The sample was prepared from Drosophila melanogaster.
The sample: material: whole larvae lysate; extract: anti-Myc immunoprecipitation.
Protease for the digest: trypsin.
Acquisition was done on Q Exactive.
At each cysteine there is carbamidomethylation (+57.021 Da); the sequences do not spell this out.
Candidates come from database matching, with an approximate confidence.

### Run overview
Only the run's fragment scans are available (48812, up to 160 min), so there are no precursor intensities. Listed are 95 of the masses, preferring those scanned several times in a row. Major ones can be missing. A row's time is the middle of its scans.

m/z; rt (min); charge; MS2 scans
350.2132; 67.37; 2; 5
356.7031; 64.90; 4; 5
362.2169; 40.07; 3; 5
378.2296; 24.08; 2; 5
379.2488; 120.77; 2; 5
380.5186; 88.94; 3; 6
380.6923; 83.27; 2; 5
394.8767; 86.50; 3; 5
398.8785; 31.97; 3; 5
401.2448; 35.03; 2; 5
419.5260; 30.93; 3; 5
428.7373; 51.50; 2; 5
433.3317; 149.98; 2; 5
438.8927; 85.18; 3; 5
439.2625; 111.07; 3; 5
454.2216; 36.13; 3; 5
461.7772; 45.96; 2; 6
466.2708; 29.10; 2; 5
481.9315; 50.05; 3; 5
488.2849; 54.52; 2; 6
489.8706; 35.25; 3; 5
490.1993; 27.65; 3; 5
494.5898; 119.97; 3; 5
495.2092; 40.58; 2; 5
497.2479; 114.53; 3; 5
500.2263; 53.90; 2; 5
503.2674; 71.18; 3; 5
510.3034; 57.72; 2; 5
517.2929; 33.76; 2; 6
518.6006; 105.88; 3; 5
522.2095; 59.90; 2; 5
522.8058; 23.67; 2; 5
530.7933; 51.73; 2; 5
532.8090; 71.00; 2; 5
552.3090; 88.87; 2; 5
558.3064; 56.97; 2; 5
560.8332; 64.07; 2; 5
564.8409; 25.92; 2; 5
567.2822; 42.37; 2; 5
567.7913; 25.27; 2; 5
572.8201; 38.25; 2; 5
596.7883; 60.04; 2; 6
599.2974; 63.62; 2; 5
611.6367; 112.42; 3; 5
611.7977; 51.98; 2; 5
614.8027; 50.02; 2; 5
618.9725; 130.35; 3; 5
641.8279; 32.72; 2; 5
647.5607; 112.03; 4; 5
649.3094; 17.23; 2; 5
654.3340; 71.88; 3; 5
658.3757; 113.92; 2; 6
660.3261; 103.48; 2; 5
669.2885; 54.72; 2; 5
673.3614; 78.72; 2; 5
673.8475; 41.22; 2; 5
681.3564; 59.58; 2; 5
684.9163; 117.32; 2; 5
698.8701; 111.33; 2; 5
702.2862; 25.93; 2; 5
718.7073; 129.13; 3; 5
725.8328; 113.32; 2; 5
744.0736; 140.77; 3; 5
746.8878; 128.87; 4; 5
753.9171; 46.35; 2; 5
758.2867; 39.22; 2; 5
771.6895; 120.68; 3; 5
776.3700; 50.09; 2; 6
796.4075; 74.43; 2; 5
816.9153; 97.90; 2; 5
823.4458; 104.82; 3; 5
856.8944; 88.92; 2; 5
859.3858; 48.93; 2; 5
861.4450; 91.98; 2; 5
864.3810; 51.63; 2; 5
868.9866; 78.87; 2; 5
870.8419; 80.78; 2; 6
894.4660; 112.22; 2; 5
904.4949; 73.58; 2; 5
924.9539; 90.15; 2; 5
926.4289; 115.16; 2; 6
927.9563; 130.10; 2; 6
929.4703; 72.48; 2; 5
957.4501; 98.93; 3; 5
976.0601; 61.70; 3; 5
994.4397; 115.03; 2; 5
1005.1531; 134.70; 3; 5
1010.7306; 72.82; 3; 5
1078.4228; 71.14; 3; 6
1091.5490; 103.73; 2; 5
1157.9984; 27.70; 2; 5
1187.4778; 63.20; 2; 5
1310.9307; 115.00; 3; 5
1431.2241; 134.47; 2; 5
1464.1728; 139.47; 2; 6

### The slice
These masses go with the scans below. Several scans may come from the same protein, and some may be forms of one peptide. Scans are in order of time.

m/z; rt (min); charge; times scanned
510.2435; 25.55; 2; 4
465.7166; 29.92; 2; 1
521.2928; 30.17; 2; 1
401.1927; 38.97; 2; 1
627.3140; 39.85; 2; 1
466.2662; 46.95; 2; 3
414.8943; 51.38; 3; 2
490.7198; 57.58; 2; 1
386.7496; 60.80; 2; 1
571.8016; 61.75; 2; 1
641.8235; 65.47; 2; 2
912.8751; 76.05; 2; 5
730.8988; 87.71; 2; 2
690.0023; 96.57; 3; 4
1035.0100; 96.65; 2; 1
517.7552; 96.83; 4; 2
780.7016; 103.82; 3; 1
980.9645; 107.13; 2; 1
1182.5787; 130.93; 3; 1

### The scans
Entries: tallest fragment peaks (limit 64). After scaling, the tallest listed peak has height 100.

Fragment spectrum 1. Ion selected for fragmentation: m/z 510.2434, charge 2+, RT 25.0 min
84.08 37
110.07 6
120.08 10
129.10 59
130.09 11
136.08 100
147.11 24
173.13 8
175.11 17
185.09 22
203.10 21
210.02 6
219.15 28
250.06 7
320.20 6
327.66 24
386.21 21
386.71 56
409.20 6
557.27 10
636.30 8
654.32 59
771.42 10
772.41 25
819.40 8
Labelled peaks: none
Peptide candidates: not identified

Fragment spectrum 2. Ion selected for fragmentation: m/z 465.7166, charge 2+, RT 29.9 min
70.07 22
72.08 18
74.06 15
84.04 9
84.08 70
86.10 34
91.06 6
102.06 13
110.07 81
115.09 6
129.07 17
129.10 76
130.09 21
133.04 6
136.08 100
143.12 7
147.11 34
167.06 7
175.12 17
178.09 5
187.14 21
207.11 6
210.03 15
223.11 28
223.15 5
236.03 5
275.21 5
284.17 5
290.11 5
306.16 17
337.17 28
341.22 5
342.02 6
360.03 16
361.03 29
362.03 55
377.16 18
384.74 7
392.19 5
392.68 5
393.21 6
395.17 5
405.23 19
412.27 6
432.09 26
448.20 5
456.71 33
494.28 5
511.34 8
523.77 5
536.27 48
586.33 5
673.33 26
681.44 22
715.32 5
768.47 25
Labelled peaks: 175.12 y1+ +R | 306.16 y2+ +M | 405.23 y3+ +V | 536.27 y4+ +M | 673.33 y5+ +H | 337.17 y5++ | 395.17 b3+ +EQH | 392.68 y6-NH3++ | 377.16 b3-H2O+ | 102.06 a1+ | 456.71 prec-H2O++ | 72.08 imm. V | 84.04 imm. E-H2O | 110.07 imm. H
Peptide candidates: {"EQHMVMR": "98%"}
From: DSec61alpha (Sec61alpha, Q8STG9)
Probable second peptide in the scan: YSGIVHKK (2+, m/z 466.27): 147.11 y1+ | 275.21 y2+ | 412.27 y3+ | 511.34 y4+ | 681.44 y6+ | 768.47 y7+

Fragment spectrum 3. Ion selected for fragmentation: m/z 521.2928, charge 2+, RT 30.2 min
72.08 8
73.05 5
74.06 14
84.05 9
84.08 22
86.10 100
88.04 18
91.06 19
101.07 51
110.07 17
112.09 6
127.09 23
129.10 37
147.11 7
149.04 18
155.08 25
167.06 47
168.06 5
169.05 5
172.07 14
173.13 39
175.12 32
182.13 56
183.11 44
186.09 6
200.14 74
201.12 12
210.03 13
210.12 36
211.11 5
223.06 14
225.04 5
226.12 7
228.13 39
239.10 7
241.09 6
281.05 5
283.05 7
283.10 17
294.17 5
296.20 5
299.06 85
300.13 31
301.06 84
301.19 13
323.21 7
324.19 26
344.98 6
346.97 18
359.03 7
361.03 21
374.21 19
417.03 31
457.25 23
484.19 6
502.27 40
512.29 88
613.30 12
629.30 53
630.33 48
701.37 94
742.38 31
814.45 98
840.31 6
Labelled peaks: 175.12 y1+ +R | 374.21 y3+ +AQ | 502.27 y4+ +Q | 630.33 y5+ +Q | 701.37 y6+ +A | 814.45 y7+ +I | 228.13 b2+ +QV | 613.30 y5-NH3+ | 210.12 b2-H2O+ | 211.11 b2-NH3+ | 323.21 b3-H2O+ | 324.19 b3-NH3+ | 101.07 a1+ | 200.14 a2+ | 512.29 prec-H2O++ | 72.08 imm. V | 84.05 imm. Q-NH3 | 86.10 imm. L/I | 112.09 imm. R-NH3
Peptide candidates: {"QVIAQQAQR": "99%"}
From: Translation initiation factor eIF2B subunit alpha (eIF2Balpha, Q9VAD4)

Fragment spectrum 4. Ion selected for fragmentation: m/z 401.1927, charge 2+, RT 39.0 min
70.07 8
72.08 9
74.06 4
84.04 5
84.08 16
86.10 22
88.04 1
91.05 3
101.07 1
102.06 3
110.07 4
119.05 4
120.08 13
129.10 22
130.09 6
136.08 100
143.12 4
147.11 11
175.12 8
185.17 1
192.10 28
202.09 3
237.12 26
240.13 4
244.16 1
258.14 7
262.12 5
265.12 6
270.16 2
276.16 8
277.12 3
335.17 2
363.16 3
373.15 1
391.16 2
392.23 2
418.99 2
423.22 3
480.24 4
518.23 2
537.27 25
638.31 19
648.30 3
Labelled peaks: 147.11 y1+ +K | 276.16 y2+ +E | 423.22 y3+ +F | 480.24 y4+ +G | 537.27 y5+ +G | 638.31 y6+ +T | 265.12 b2+ +YT | 129.10 y1-H2O+ | 130.09 y1-NH3+ | 258.14 y2-H2O+ | 237.12 a2+ | 262.12 int GGF | 277.12 int FE | 363.16 int TGGF | 391.16 int GGFE | 74.06 imm. T | 84.04 imm. E-H2O | 84.08 imm. K-NH3 | 102.06 imm. E | 120.08 imm. F | 136.08 imm. Y
Peptide candidates: {"YTGGFEK": "99%"}
From: Protein NipSnap (Nipsnap, Q9VXK0)

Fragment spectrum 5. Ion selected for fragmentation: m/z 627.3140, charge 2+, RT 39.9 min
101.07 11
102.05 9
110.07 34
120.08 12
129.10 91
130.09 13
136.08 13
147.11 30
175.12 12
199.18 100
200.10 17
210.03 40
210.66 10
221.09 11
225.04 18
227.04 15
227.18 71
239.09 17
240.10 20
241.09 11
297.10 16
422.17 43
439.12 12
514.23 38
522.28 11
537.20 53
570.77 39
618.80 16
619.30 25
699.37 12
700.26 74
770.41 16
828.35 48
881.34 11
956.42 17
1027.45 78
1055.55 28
Labelled peaks: 147.11 y1+ +K | 422.17 y3+ +CD | 537.20 y4+ +N(deam) | 700.26 y5+ +Y | 828.35 y6+ +K | 956.42 y7+ +Q | 1027.45 y8+ +A | 514.23 y8++ | 570.77 y9++ +L | 227.18 b2+ +IL | 129.10 y1-H2O+ | 130.09 y1-NH3+ | 199.18 a2+ | 618.80 prec-NH3++ | 200.10 int AQ | 101.07 imm. Q | 136.08 imm. Y
Peptide candidates: {"ILAQKYN(deam)CDK": "99%"}
From: Ubiquitin-ribosomal protein eL40 fusion protein (RpL40, P18101)

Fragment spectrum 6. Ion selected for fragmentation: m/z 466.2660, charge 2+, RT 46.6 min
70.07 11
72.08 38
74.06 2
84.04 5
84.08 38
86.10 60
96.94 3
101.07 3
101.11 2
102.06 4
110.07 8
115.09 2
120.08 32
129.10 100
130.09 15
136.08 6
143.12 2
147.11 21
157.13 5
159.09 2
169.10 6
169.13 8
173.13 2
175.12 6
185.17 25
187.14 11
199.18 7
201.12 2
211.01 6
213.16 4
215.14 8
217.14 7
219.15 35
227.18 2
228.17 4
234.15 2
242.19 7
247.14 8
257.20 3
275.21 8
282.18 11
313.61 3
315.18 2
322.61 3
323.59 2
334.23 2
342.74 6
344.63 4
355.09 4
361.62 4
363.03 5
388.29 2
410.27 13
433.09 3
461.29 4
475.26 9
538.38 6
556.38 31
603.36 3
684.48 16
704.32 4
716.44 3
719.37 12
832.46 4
Labelled peaks: 147.11 y1+ +K | 275.21 y2+ +K | 461.29 y3+ +W | 719.37 y5+ +EE | 832.46 y6+ +I | 213.16 b2+ +VI | 129.10 y1-H2O+ | 130.09 y1-NH3+ | 257.20 y2-H2O+ | 185.17 a2+ | 72.08 imm. V | 84.04 imm. E-H2O | 84.08 imm. K-NH3 | 86.10 imm. L/I | 101.11 imm. K | 102.06 imm. E | 159.09 imm. W
Peptide candidates: {"VIEEWKK": "95%"}
From: Cytochrome b5-related protein (Cyt-b5-r, P19967)

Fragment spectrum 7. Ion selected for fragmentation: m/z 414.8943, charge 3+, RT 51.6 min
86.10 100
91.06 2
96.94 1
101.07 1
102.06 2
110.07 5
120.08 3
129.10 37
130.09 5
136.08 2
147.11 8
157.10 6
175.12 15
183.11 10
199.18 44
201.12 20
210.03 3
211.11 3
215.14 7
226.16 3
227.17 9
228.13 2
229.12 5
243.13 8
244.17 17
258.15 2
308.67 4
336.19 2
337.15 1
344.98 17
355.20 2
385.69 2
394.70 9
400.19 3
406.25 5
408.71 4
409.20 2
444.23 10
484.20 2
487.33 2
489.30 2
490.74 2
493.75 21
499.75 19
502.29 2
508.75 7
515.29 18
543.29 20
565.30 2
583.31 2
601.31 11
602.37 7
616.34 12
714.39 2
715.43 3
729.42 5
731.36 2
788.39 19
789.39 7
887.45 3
Labelled peaks: 175.12 y1+ +R | 515.29 y4+ +PKD | 258.15 y4++ | 616.34 y5+ +T | 308.67 y5++ | 731.36 y6+ +D | 788.39 y7+ +G | 394.70 y7++ | 887.45 y8+ +V | 444.23 y8++ | 508.75 y9++ +E | 565.30 y10++ +I | 227.17 b2+ +II | 385.69 y7-H2O++ | 499.75 y9-H2O++ | 199.18 a2+ | 129.10 int VG-CO | 157.10 int VG | 201.12 int EV-CO | 211.11 int EV-H2O | 215.14 int IE-CO | 226.16 int PK | 229.12 int EV | 243.13 int IE | 86.10 imm. L/I | 102.06 imm. E
Peptide candidates: {"IIEVGDTPKDR": "99%"}
From: DSec61alpha (Sec61alpha, Q8STG9)

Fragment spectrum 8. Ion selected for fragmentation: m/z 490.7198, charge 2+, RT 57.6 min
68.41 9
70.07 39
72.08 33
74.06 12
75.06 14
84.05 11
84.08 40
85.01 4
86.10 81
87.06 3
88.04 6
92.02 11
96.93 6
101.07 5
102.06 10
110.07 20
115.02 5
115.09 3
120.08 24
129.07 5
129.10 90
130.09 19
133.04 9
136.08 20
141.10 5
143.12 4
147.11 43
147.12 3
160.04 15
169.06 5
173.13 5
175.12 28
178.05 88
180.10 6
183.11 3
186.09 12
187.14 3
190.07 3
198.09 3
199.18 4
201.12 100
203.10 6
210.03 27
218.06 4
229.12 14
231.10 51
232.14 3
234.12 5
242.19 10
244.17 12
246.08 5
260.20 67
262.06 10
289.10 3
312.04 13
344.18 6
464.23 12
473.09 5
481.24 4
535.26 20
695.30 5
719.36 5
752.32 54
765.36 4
Labelled peaks: 175.12 y1+ +R | 232.14 y2+ +G | 464.23 y4+ +MT | 535.26 y5+ +A | 695.30 y6+ +C | 752.32 y7+ +G | 229.12 b2+ +DI | 88.04 a1+ | 201.12 a2+ | 289.10 int GCA | 74.06 imm. T | 86.10 imm. L/I | 133.04 imm. C(cam)
Peptide candidates: {"DIGCAMTGR": "98%"}
From: Proteasome subunit alpha type-6 (Prosalpha1, Q9XZJ4)

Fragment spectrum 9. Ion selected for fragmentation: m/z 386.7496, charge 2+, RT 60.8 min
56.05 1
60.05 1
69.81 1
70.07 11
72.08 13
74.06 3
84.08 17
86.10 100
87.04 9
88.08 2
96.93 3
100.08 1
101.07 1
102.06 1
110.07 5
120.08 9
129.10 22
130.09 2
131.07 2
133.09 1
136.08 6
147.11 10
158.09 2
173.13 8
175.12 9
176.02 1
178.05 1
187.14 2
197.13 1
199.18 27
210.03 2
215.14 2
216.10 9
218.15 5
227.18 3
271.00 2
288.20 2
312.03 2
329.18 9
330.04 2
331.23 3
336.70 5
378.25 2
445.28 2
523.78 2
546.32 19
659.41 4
Labelled peaks: 147.11 y1+ +K | 218.15 y2+ +A | 331.23 y3+ +L | 445.28 y4+ +N | 546.32 y5+ +T | 659.41 y6+ +L | 227.18 b2+ +LL | 129.10 y1-H2O+ | 130.09 y1-NH3+ | 199.18 a2+ | 187.14 int LT-CO | 197.13 int LT-H2O | 215.14 int LT | 216.10 int TN | 329.18 int LTN | 74.06 imm. T | 84.08 imm. K-NH3 | 86.10 imm. L/I
Peptide candidates: {"LLTNLAK": "45%", "LLTNIAK": "45%"}
From: U3 small nucleolar RNA-associated protein 18 homolog (wcd, Q9V7P1)

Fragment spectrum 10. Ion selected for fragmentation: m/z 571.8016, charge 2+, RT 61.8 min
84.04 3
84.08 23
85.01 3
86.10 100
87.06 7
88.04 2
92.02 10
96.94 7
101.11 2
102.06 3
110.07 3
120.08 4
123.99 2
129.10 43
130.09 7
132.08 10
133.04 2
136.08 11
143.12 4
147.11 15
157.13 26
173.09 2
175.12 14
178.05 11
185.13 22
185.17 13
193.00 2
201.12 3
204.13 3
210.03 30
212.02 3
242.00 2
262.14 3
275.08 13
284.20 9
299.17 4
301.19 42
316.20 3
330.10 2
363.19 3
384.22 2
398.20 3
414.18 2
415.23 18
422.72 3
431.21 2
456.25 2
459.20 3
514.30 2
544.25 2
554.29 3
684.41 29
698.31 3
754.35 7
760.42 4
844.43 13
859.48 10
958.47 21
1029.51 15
Labelled peaks: 147.11 y1+ +K | 204.13 y2+ +G | 301.19 y3+ +P | 415.23 y4+ +N | 514.30 y5+ +V | 684.41 y7+ +LG | 844.43 y8+ +C | 422.72 y8++ | 958.47 y9+ +N | 1029.51 y10+ +A | 185.13 b2+ +IA | 299.17 b3+ +N | 459.20 b4+ +C | 129.10 y1-H2O+ | 130.09 y1-NH3+ | 398.20 y4-NH3+ | 554.29 y6-NH3+ | 157.13 a2+ | 275.08 int NC | 84.08 imm. K-NH3 | 86.10 imm. L/I | 87.06 imm. N | 101.11 imm. K | 133.04 imm. C(cam)
Peptide candidates: {"IANCLGVNPGK": "99%"}
From: RH48588p (AIMP3, Q8MTU4)

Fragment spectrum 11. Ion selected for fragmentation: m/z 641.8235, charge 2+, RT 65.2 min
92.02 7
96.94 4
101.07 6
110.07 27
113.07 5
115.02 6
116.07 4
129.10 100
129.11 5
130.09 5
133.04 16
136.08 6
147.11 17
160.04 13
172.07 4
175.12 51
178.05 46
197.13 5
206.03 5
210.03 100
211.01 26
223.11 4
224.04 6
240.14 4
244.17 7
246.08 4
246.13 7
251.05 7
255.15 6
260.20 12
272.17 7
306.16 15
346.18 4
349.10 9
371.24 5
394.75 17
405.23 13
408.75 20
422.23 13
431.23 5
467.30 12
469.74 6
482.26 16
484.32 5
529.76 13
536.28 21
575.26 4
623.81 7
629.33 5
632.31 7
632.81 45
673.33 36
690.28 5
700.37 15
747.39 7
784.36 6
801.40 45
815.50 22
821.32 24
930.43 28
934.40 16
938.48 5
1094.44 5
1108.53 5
Against scan 2, the neutral mass is about 352.21 Da heavier. Recurring here: scan 2's y1+, y2+, y3+, y4+ and y5+. Shifted by that mass: that scan's b3+ to 747.39 (b6+ here).
Labelled peaks: 175.12 y1+ +R | 306.16 y2+ +M | 405.23 y3+ +V | 536.28 y4+ +M | 673.33 y5+ +H | 801.40 y6+ +Q | 930.43 y7+ +E | 529.76 y8++ +K | 482.26 b4+ | 747.39 b6+ +QH | 1108.53 b9+ +MVM | 784.36 y6-NH3+ | 197.13 a2+ | 632.81 prec-H2O++ | 101.07 imm. Q | 110.07 imm. H
Peptide candidates: {"(pyro)-QLKEQHMVMR": "99%"}
From: DSec61alpha (Sec61alpha, Q8STG9)

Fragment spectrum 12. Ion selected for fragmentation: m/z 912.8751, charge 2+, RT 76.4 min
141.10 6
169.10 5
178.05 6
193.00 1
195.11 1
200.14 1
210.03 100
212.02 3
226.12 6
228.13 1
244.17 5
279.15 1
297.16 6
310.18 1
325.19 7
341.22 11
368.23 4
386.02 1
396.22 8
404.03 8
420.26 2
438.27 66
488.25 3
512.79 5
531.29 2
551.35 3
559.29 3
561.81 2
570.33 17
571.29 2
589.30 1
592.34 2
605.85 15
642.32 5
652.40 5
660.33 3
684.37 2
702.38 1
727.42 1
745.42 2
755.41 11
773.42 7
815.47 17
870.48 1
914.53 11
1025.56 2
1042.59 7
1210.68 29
Labelled peaks: none
Peptide candidates: no reliable match

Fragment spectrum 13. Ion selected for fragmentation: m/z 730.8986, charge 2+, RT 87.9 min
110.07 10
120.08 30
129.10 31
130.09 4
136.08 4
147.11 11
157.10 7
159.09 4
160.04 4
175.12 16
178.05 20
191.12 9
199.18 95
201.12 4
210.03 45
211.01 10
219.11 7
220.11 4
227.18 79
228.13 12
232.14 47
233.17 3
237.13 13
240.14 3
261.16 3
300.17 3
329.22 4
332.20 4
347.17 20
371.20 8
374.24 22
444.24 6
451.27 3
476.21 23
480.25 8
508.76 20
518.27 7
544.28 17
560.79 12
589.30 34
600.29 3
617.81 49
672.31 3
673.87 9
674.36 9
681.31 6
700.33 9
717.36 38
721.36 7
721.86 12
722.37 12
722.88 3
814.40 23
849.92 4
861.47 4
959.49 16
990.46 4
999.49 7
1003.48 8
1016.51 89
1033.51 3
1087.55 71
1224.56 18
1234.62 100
Labelled peaks: 175.12 y1+ +R | 232.14 y2+ +G | 347.17 y3+ +D | 476.21 y4+ +E | 589.30 y5+ +L | 717.36 y6+ +Q | 959.49 y7+ +K(gg) | 480.25 y7++ | 1016.51 y8+ +G | 508.76 y8++ | 1087.55 y9+ +A | 544.28 y9++ | 1234.62 y10+ +F | 617.81 y10++ | 674.36 y11++ +I | 227.18 b2+ +LI | 374.24 b3+ +F | 700.33 y6-NH3+ | 999.49 y8-NH3+ | 199.18 a2+ | 191.12 int FA-CO | 219.11 int FA | 233.17 int IF-CO | 261.16 int IF | 300.17 int GK(gg) | 332.20 int IFA | 371.20 int K(gg)Q | 518.27 int FAGK(gg) | 120.08 imm. F
Peptide candidates: {"LIFAGK(gg)QLEDGR": "99%"}
From: Ubiquitin-ribosomal protein eL40 fusion protein (RpL40, P18101) (or a close relative)

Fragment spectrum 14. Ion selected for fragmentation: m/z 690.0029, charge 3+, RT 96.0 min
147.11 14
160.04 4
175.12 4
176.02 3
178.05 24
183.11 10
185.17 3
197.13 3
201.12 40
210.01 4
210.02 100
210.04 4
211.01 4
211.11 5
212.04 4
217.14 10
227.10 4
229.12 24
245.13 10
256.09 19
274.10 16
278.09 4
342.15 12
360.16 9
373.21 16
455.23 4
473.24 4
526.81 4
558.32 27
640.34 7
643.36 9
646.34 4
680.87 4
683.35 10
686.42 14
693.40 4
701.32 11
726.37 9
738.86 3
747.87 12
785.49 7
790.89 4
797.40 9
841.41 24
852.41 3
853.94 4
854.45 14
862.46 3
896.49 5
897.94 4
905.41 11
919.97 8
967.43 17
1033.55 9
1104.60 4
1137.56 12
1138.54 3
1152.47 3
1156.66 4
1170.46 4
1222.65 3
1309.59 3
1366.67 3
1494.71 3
Labelled peaks: 147.11 y1+ +K | 373.21 y3+ +PE | 646.34 y6+ +TTA | 896.49 y8+ +HL | 1033.55 y9+ +H | 1104.60 y10+ +A | 726.37 y13++ +AFE | 790.89 y14++ +E | 841.41 y15++ +T | 897.94 y16++ +I | 274.10 b3+ +GTD | 1309.59 b12+ | 256.09 b3-H2O+
Peptide candidates: {"GTDITEAFEAHHLTTAPEK": "99%"}
From: Cytochrome b5-related protein (Cyt-b5-r, P19967)

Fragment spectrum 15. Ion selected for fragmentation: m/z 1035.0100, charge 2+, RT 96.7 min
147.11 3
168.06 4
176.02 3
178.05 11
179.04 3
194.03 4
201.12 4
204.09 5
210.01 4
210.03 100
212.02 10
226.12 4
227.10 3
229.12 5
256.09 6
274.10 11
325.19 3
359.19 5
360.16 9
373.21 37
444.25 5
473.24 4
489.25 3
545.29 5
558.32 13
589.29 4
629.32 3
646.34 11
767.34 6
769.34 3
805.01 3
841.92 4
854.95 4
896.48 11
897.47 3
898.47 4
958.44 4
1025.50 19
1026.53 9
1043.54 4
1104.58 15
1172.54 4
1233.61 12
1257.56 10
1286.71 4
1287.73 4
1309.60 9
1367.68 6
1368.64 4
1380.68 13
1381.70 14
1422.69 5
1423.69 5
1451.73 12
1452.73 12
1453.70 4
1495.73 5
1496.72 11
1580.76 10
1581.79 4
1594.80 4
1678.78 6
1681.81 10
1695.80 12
Labelled peaks: 147.11 y1+ +K | 373.21 y3+ +PE | 444.25 y4+ +A | 545.29 y5+ +T | 646.34 y6+ +T | 896.48 y8+ +HL | 1104.58 y10+ +AH | 1233.61 y11+ +E | 1380.68 y12+ +F | 1451.73 y13+ +A | 1580.76 y14+ +E | 1681.81 y15+ +T | 274.10 b3+ +GTD | 1172.54 b11+ | 1309.60 b12+ +H | 1422.69 b13+ +L | 1695.80 b16+ +TTA | 629.32 y6-NH3+ | 256.09 b3-H2O+ | 1025.50 prec-H2O++ | 1381.70 y12+ isotope | 1423.69 b13+ isotope | 1452.73 y13+ isotope
Peptide candidates: {"GTDITEAFEAHHLTTAPEK with an M+1 precursor": "99%"}
From: Cytochrome b5-related protein (Cyt-b5-r, P19967)

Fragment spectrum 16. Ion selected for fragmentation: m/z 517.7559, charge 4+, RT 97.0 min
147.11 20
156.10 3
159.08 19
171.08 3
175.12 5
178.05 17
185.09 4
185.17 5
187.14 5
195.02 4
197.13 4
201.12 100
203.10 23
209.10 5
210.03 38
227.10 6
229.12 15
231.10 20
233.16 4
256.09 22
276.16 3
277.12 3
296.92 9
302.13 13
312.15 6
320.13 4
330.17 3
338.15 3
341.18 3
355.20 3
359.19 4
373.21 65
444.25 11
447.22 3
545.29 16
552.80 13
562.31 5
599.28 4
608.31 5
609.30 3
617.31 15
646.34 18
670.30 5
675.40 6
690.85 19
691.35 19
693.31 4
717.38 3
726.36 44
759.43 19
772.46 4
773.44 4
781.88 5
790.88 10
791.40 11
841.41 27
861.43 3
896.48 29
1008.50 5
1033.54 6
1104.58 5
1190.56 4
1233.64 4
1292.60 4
Same neutral mass as scan 14, in a different charge state. Shared peaks include scan 14's y3+, y6+, y8+, y9+, y10+, y13++, y14++ and y15++.
Labelled peaks: 147.11 y1+ +K | 276.16 y2+ +E | 373.21 y3+ +P | 444.25 y4+ +A | 545.29 y5+ +T | 646.34 y6+ +T | 759.43 y7+ +L | 896.48 y8+ +H | 1033.54 y9+ +H | 1104.58 y10+ +A | 552.80 y10++ | 1233.64 y11+ +E | 617.31 y11++ | 690.85 y12++ +F | 726.36 y13++ +A | 790.88 y14++ +E | 841.41 y15++ +T | 159.08 b2+ +GT | 355.20 y3-H2O+ | 608.31 y11-H2O++ | 781.88 y14-H2O++ | 256.09 b3-H2O+ | 599.28 b6-H2O+ | 670.30 b7-H2O+ | 185.09 int TT-H2O | 201.12 int DI-CO | 203.10 int TT | 209.10 int AH | 227.10 int PE | 229.12 int DI | 231.10 int TE | 277.12 int FE | 302.13 int TEA | 312.15 int TDI-H2O | 330.17 int TDI | 338.15 int EAH
Peptide candidates: {"GTDITEAFEAHHLTTAPEK": "99%"}
From: Cytochrome b5-related protein (Cyt-b5-r, P19967)

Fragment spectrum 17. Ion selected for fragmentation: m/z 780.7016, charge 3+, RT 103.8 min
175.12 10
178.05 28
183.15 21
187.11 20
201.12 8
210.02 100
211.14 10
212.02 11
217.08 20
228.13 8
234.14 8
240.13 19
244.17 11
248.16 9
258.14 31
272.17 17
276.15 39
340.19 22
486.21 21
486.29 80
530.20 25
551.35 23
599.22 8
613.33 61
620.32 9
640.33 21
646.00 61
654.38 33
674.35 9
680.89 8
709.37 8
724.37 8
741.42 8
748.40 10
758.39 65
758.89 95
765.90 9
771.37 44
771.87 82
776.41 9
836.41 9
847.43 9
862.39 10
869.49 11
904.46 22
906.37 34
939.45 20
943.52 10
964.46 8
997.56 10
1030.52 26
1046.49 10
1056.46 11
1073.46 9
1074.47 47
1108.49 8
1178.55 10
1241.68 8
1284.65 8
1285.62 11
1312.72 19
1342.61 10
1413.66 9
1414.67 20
Labelled peaks: none
Peptide candidates: no reliable match

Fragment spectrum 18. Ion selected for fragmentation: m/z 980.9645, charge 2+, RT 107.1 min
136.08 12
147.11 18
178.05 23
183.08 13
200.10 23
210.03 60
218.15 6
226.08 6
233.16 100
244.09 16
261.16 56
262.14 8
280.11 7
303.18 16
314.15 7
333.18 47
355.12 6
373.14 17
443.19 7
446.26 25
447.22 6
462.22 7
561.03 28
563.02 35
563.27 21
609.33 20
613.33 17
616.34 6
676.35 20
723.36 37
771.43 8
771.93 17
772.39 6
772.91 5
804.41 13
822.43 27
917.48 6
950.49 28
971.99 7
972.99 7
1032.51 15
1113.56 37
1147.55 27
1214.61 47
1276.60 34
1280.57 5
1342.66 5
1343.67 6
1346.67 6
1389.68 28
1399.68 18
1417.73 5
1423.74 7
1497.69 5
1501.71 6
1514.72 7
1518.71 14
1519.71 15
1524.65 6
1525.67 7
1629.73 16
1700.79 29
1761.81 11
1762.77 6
Labelled peaks: 147.11 y1+ +K | 262.14 y2+ +D | 333.18 y3+ +A | 446.26 y4+ +I | 609.33 y5+ +Y | 723.36 y6+ +N | 822.43 y7+ +V | 950.49 y8+ +Q | 1113.56 y9+ +Y | 1214.61 y10+ +T | 1342.66 y11+ +Q | 1399.68 y12+ +G | 1514.72 y13+ +D | 1629.73 y14+ +D | 1700.79 y15+ +A | 261.16 b2+ +FI | 447.22 b4+ +AD | 804.41 y7-H2O+ | 1497.69 b13-H2O+ | 233.16 a2+ | 136.08 imm. Y | 1343.67 y11+ isotope
Peptide candidates: {"FIADDGQTYQVNYIADK": "99%"}
From: FI01403p (Lcp65Ag3, Q9I7Q6)
Probable second peptide in the scan: AQNEELEDDLQLTEDAK (2+, m/z 980.95): 200.10 b2+ | 218.15 y2+ | 314.15 b3+ | 443.19 b4+ | 462.22 y4+ | 563.27 y5+ | 676.35 y6+ | 1147.55 y10+ | 1518.71 y13+

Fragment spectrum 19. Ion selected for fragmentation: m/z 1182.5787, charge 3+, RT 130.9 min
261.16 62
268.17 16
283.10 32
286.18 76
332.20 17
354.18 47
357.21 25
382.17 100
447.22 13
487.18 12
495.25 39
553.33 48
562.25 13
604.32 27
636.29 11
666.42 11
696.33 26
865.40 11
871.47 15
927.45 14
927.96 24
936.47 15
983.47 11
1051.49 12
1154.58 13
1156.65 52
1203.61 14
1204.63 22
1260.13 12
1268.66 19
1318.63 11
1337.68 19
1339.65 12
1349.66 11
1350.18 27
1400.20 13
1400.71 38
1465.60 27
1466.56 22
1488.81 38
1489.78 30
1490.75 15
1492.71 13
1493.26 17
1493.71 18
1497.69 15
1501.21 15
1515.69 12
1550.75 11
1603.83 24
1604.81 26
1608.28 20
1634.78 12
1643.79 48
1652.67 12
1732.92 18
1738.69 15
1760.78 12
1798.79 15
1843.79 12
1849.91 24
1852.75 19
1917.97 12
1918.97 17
Compared with scan 18, this peptide measures about 1584.80 Da heavier. The peaks in common include that scan's b2+ and b4+. Shifted by that mass: scan 18's y3+ to 1917.97 (y19+ here).
Labelled peaks: 286.18 y3+ +PVA | 357.21 y4+ +A | 553.33 y6+ +PV | 666.42 y7+ +L | 1489.78 y15+ | 1603.83 y16+ +N | 1917.97 y19+ +ADK | 1154.58 y22++ +NYI | 1400.20 y26++ | 261.16 b2+ +FI | 332.20 b3+ +A | 447.22 b4+ +D | 562.25 b5+ +D | 268.17 y3-H2O+ | 1268.66 y13-NH3+ | 1634.78 y31-NH3++ | 1400.71 y26++ isotope | 1918.97 y19+ isotope
Peptide candidates: {"FIADDGQTYQVNYIADKNGFQPEGAHLPVAPVA": "90%"}
From: FI01403p (Lcp65Ag3, Q9I7Q6)

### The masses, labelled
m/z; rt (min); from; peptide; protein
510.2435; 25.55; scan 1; unknown; -
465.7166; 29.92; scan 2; EQHMVMR; Sec61alpha
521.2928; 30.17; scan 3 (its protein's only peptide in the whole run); QVIAQQAQR; eIF2Balpha (rests on one peptide)
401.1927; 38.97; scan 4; YTGGFEK; Nipsnap
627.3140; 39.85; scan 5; ILAQKYN(deam)CDK; RpL40
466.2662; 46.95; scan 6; VIEEWKK; Cyt-b5-r
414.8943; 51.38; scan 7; IIEVGDTPKDR; Sec61alpha
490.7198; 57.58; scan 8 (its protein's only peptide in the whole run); DIGCAMTGR; Prosalpha1 (rests on one peptide)
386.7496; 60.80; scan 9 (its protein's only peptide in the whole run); LLTNLAK (I or L uncertain); wcd (rests on one peptide)
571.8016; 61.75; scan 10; IANCLGVNPGK; AIMP3
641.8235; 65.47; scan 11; (pyro)-QLKEQHMVMR; Sec61alpha
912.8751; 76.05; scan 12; unknown; -
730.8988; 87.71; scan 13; LIFAGK(gg)QLEDGR; RpL40 (or a close relative)
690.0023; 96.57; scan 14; GTDITEAFEAHHLTTAPEK; Cyt-b5-r
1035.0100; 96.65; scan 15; GTDITEAFEAHHLTTAPEK with an M+1 precursor; Cyt-b5-r
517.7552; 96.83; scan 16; GTDITEAFEAHHLTTAPEK; Cyt-b5-r
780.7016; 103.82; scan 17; unknown; -
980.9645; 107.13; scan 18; FIADDGQTYQVNYIADK; Lcp65Ag3
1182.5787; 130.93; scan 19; FIADDGQTYQVNYIADKNGFQPEGAHLPVAPVA; Lcp65Ag3

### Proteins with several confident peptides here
- Scans 2, 7 and 11: 3 peptides of DSec61alpha (Sec61alpha, Q8STG9). These scans cover residues 99-109 and 393-402 of its 476 residues.
- Scans 5 and 13: 2 peptides of Ubiquitin-ribosomal protein eL40 fusion protein (RpL40, P18101). These scans cover residues 43-54 and 84-93 of its 128 residues. 1 of the peptides could also come from a close relative.
- Scans 6, 14, 15 and 16: 2 peptides of Cytochrome b5-related protein (Cyt-b5-r, P19967). These scans cover residues 2-8 and 71-89 of its 436 residues.
- Scans 18 and 19: 2 peptides of FI01403p (Lcp65Ag3, Q9I7Q6). These scans cover residues 73-105 of its 105 residues.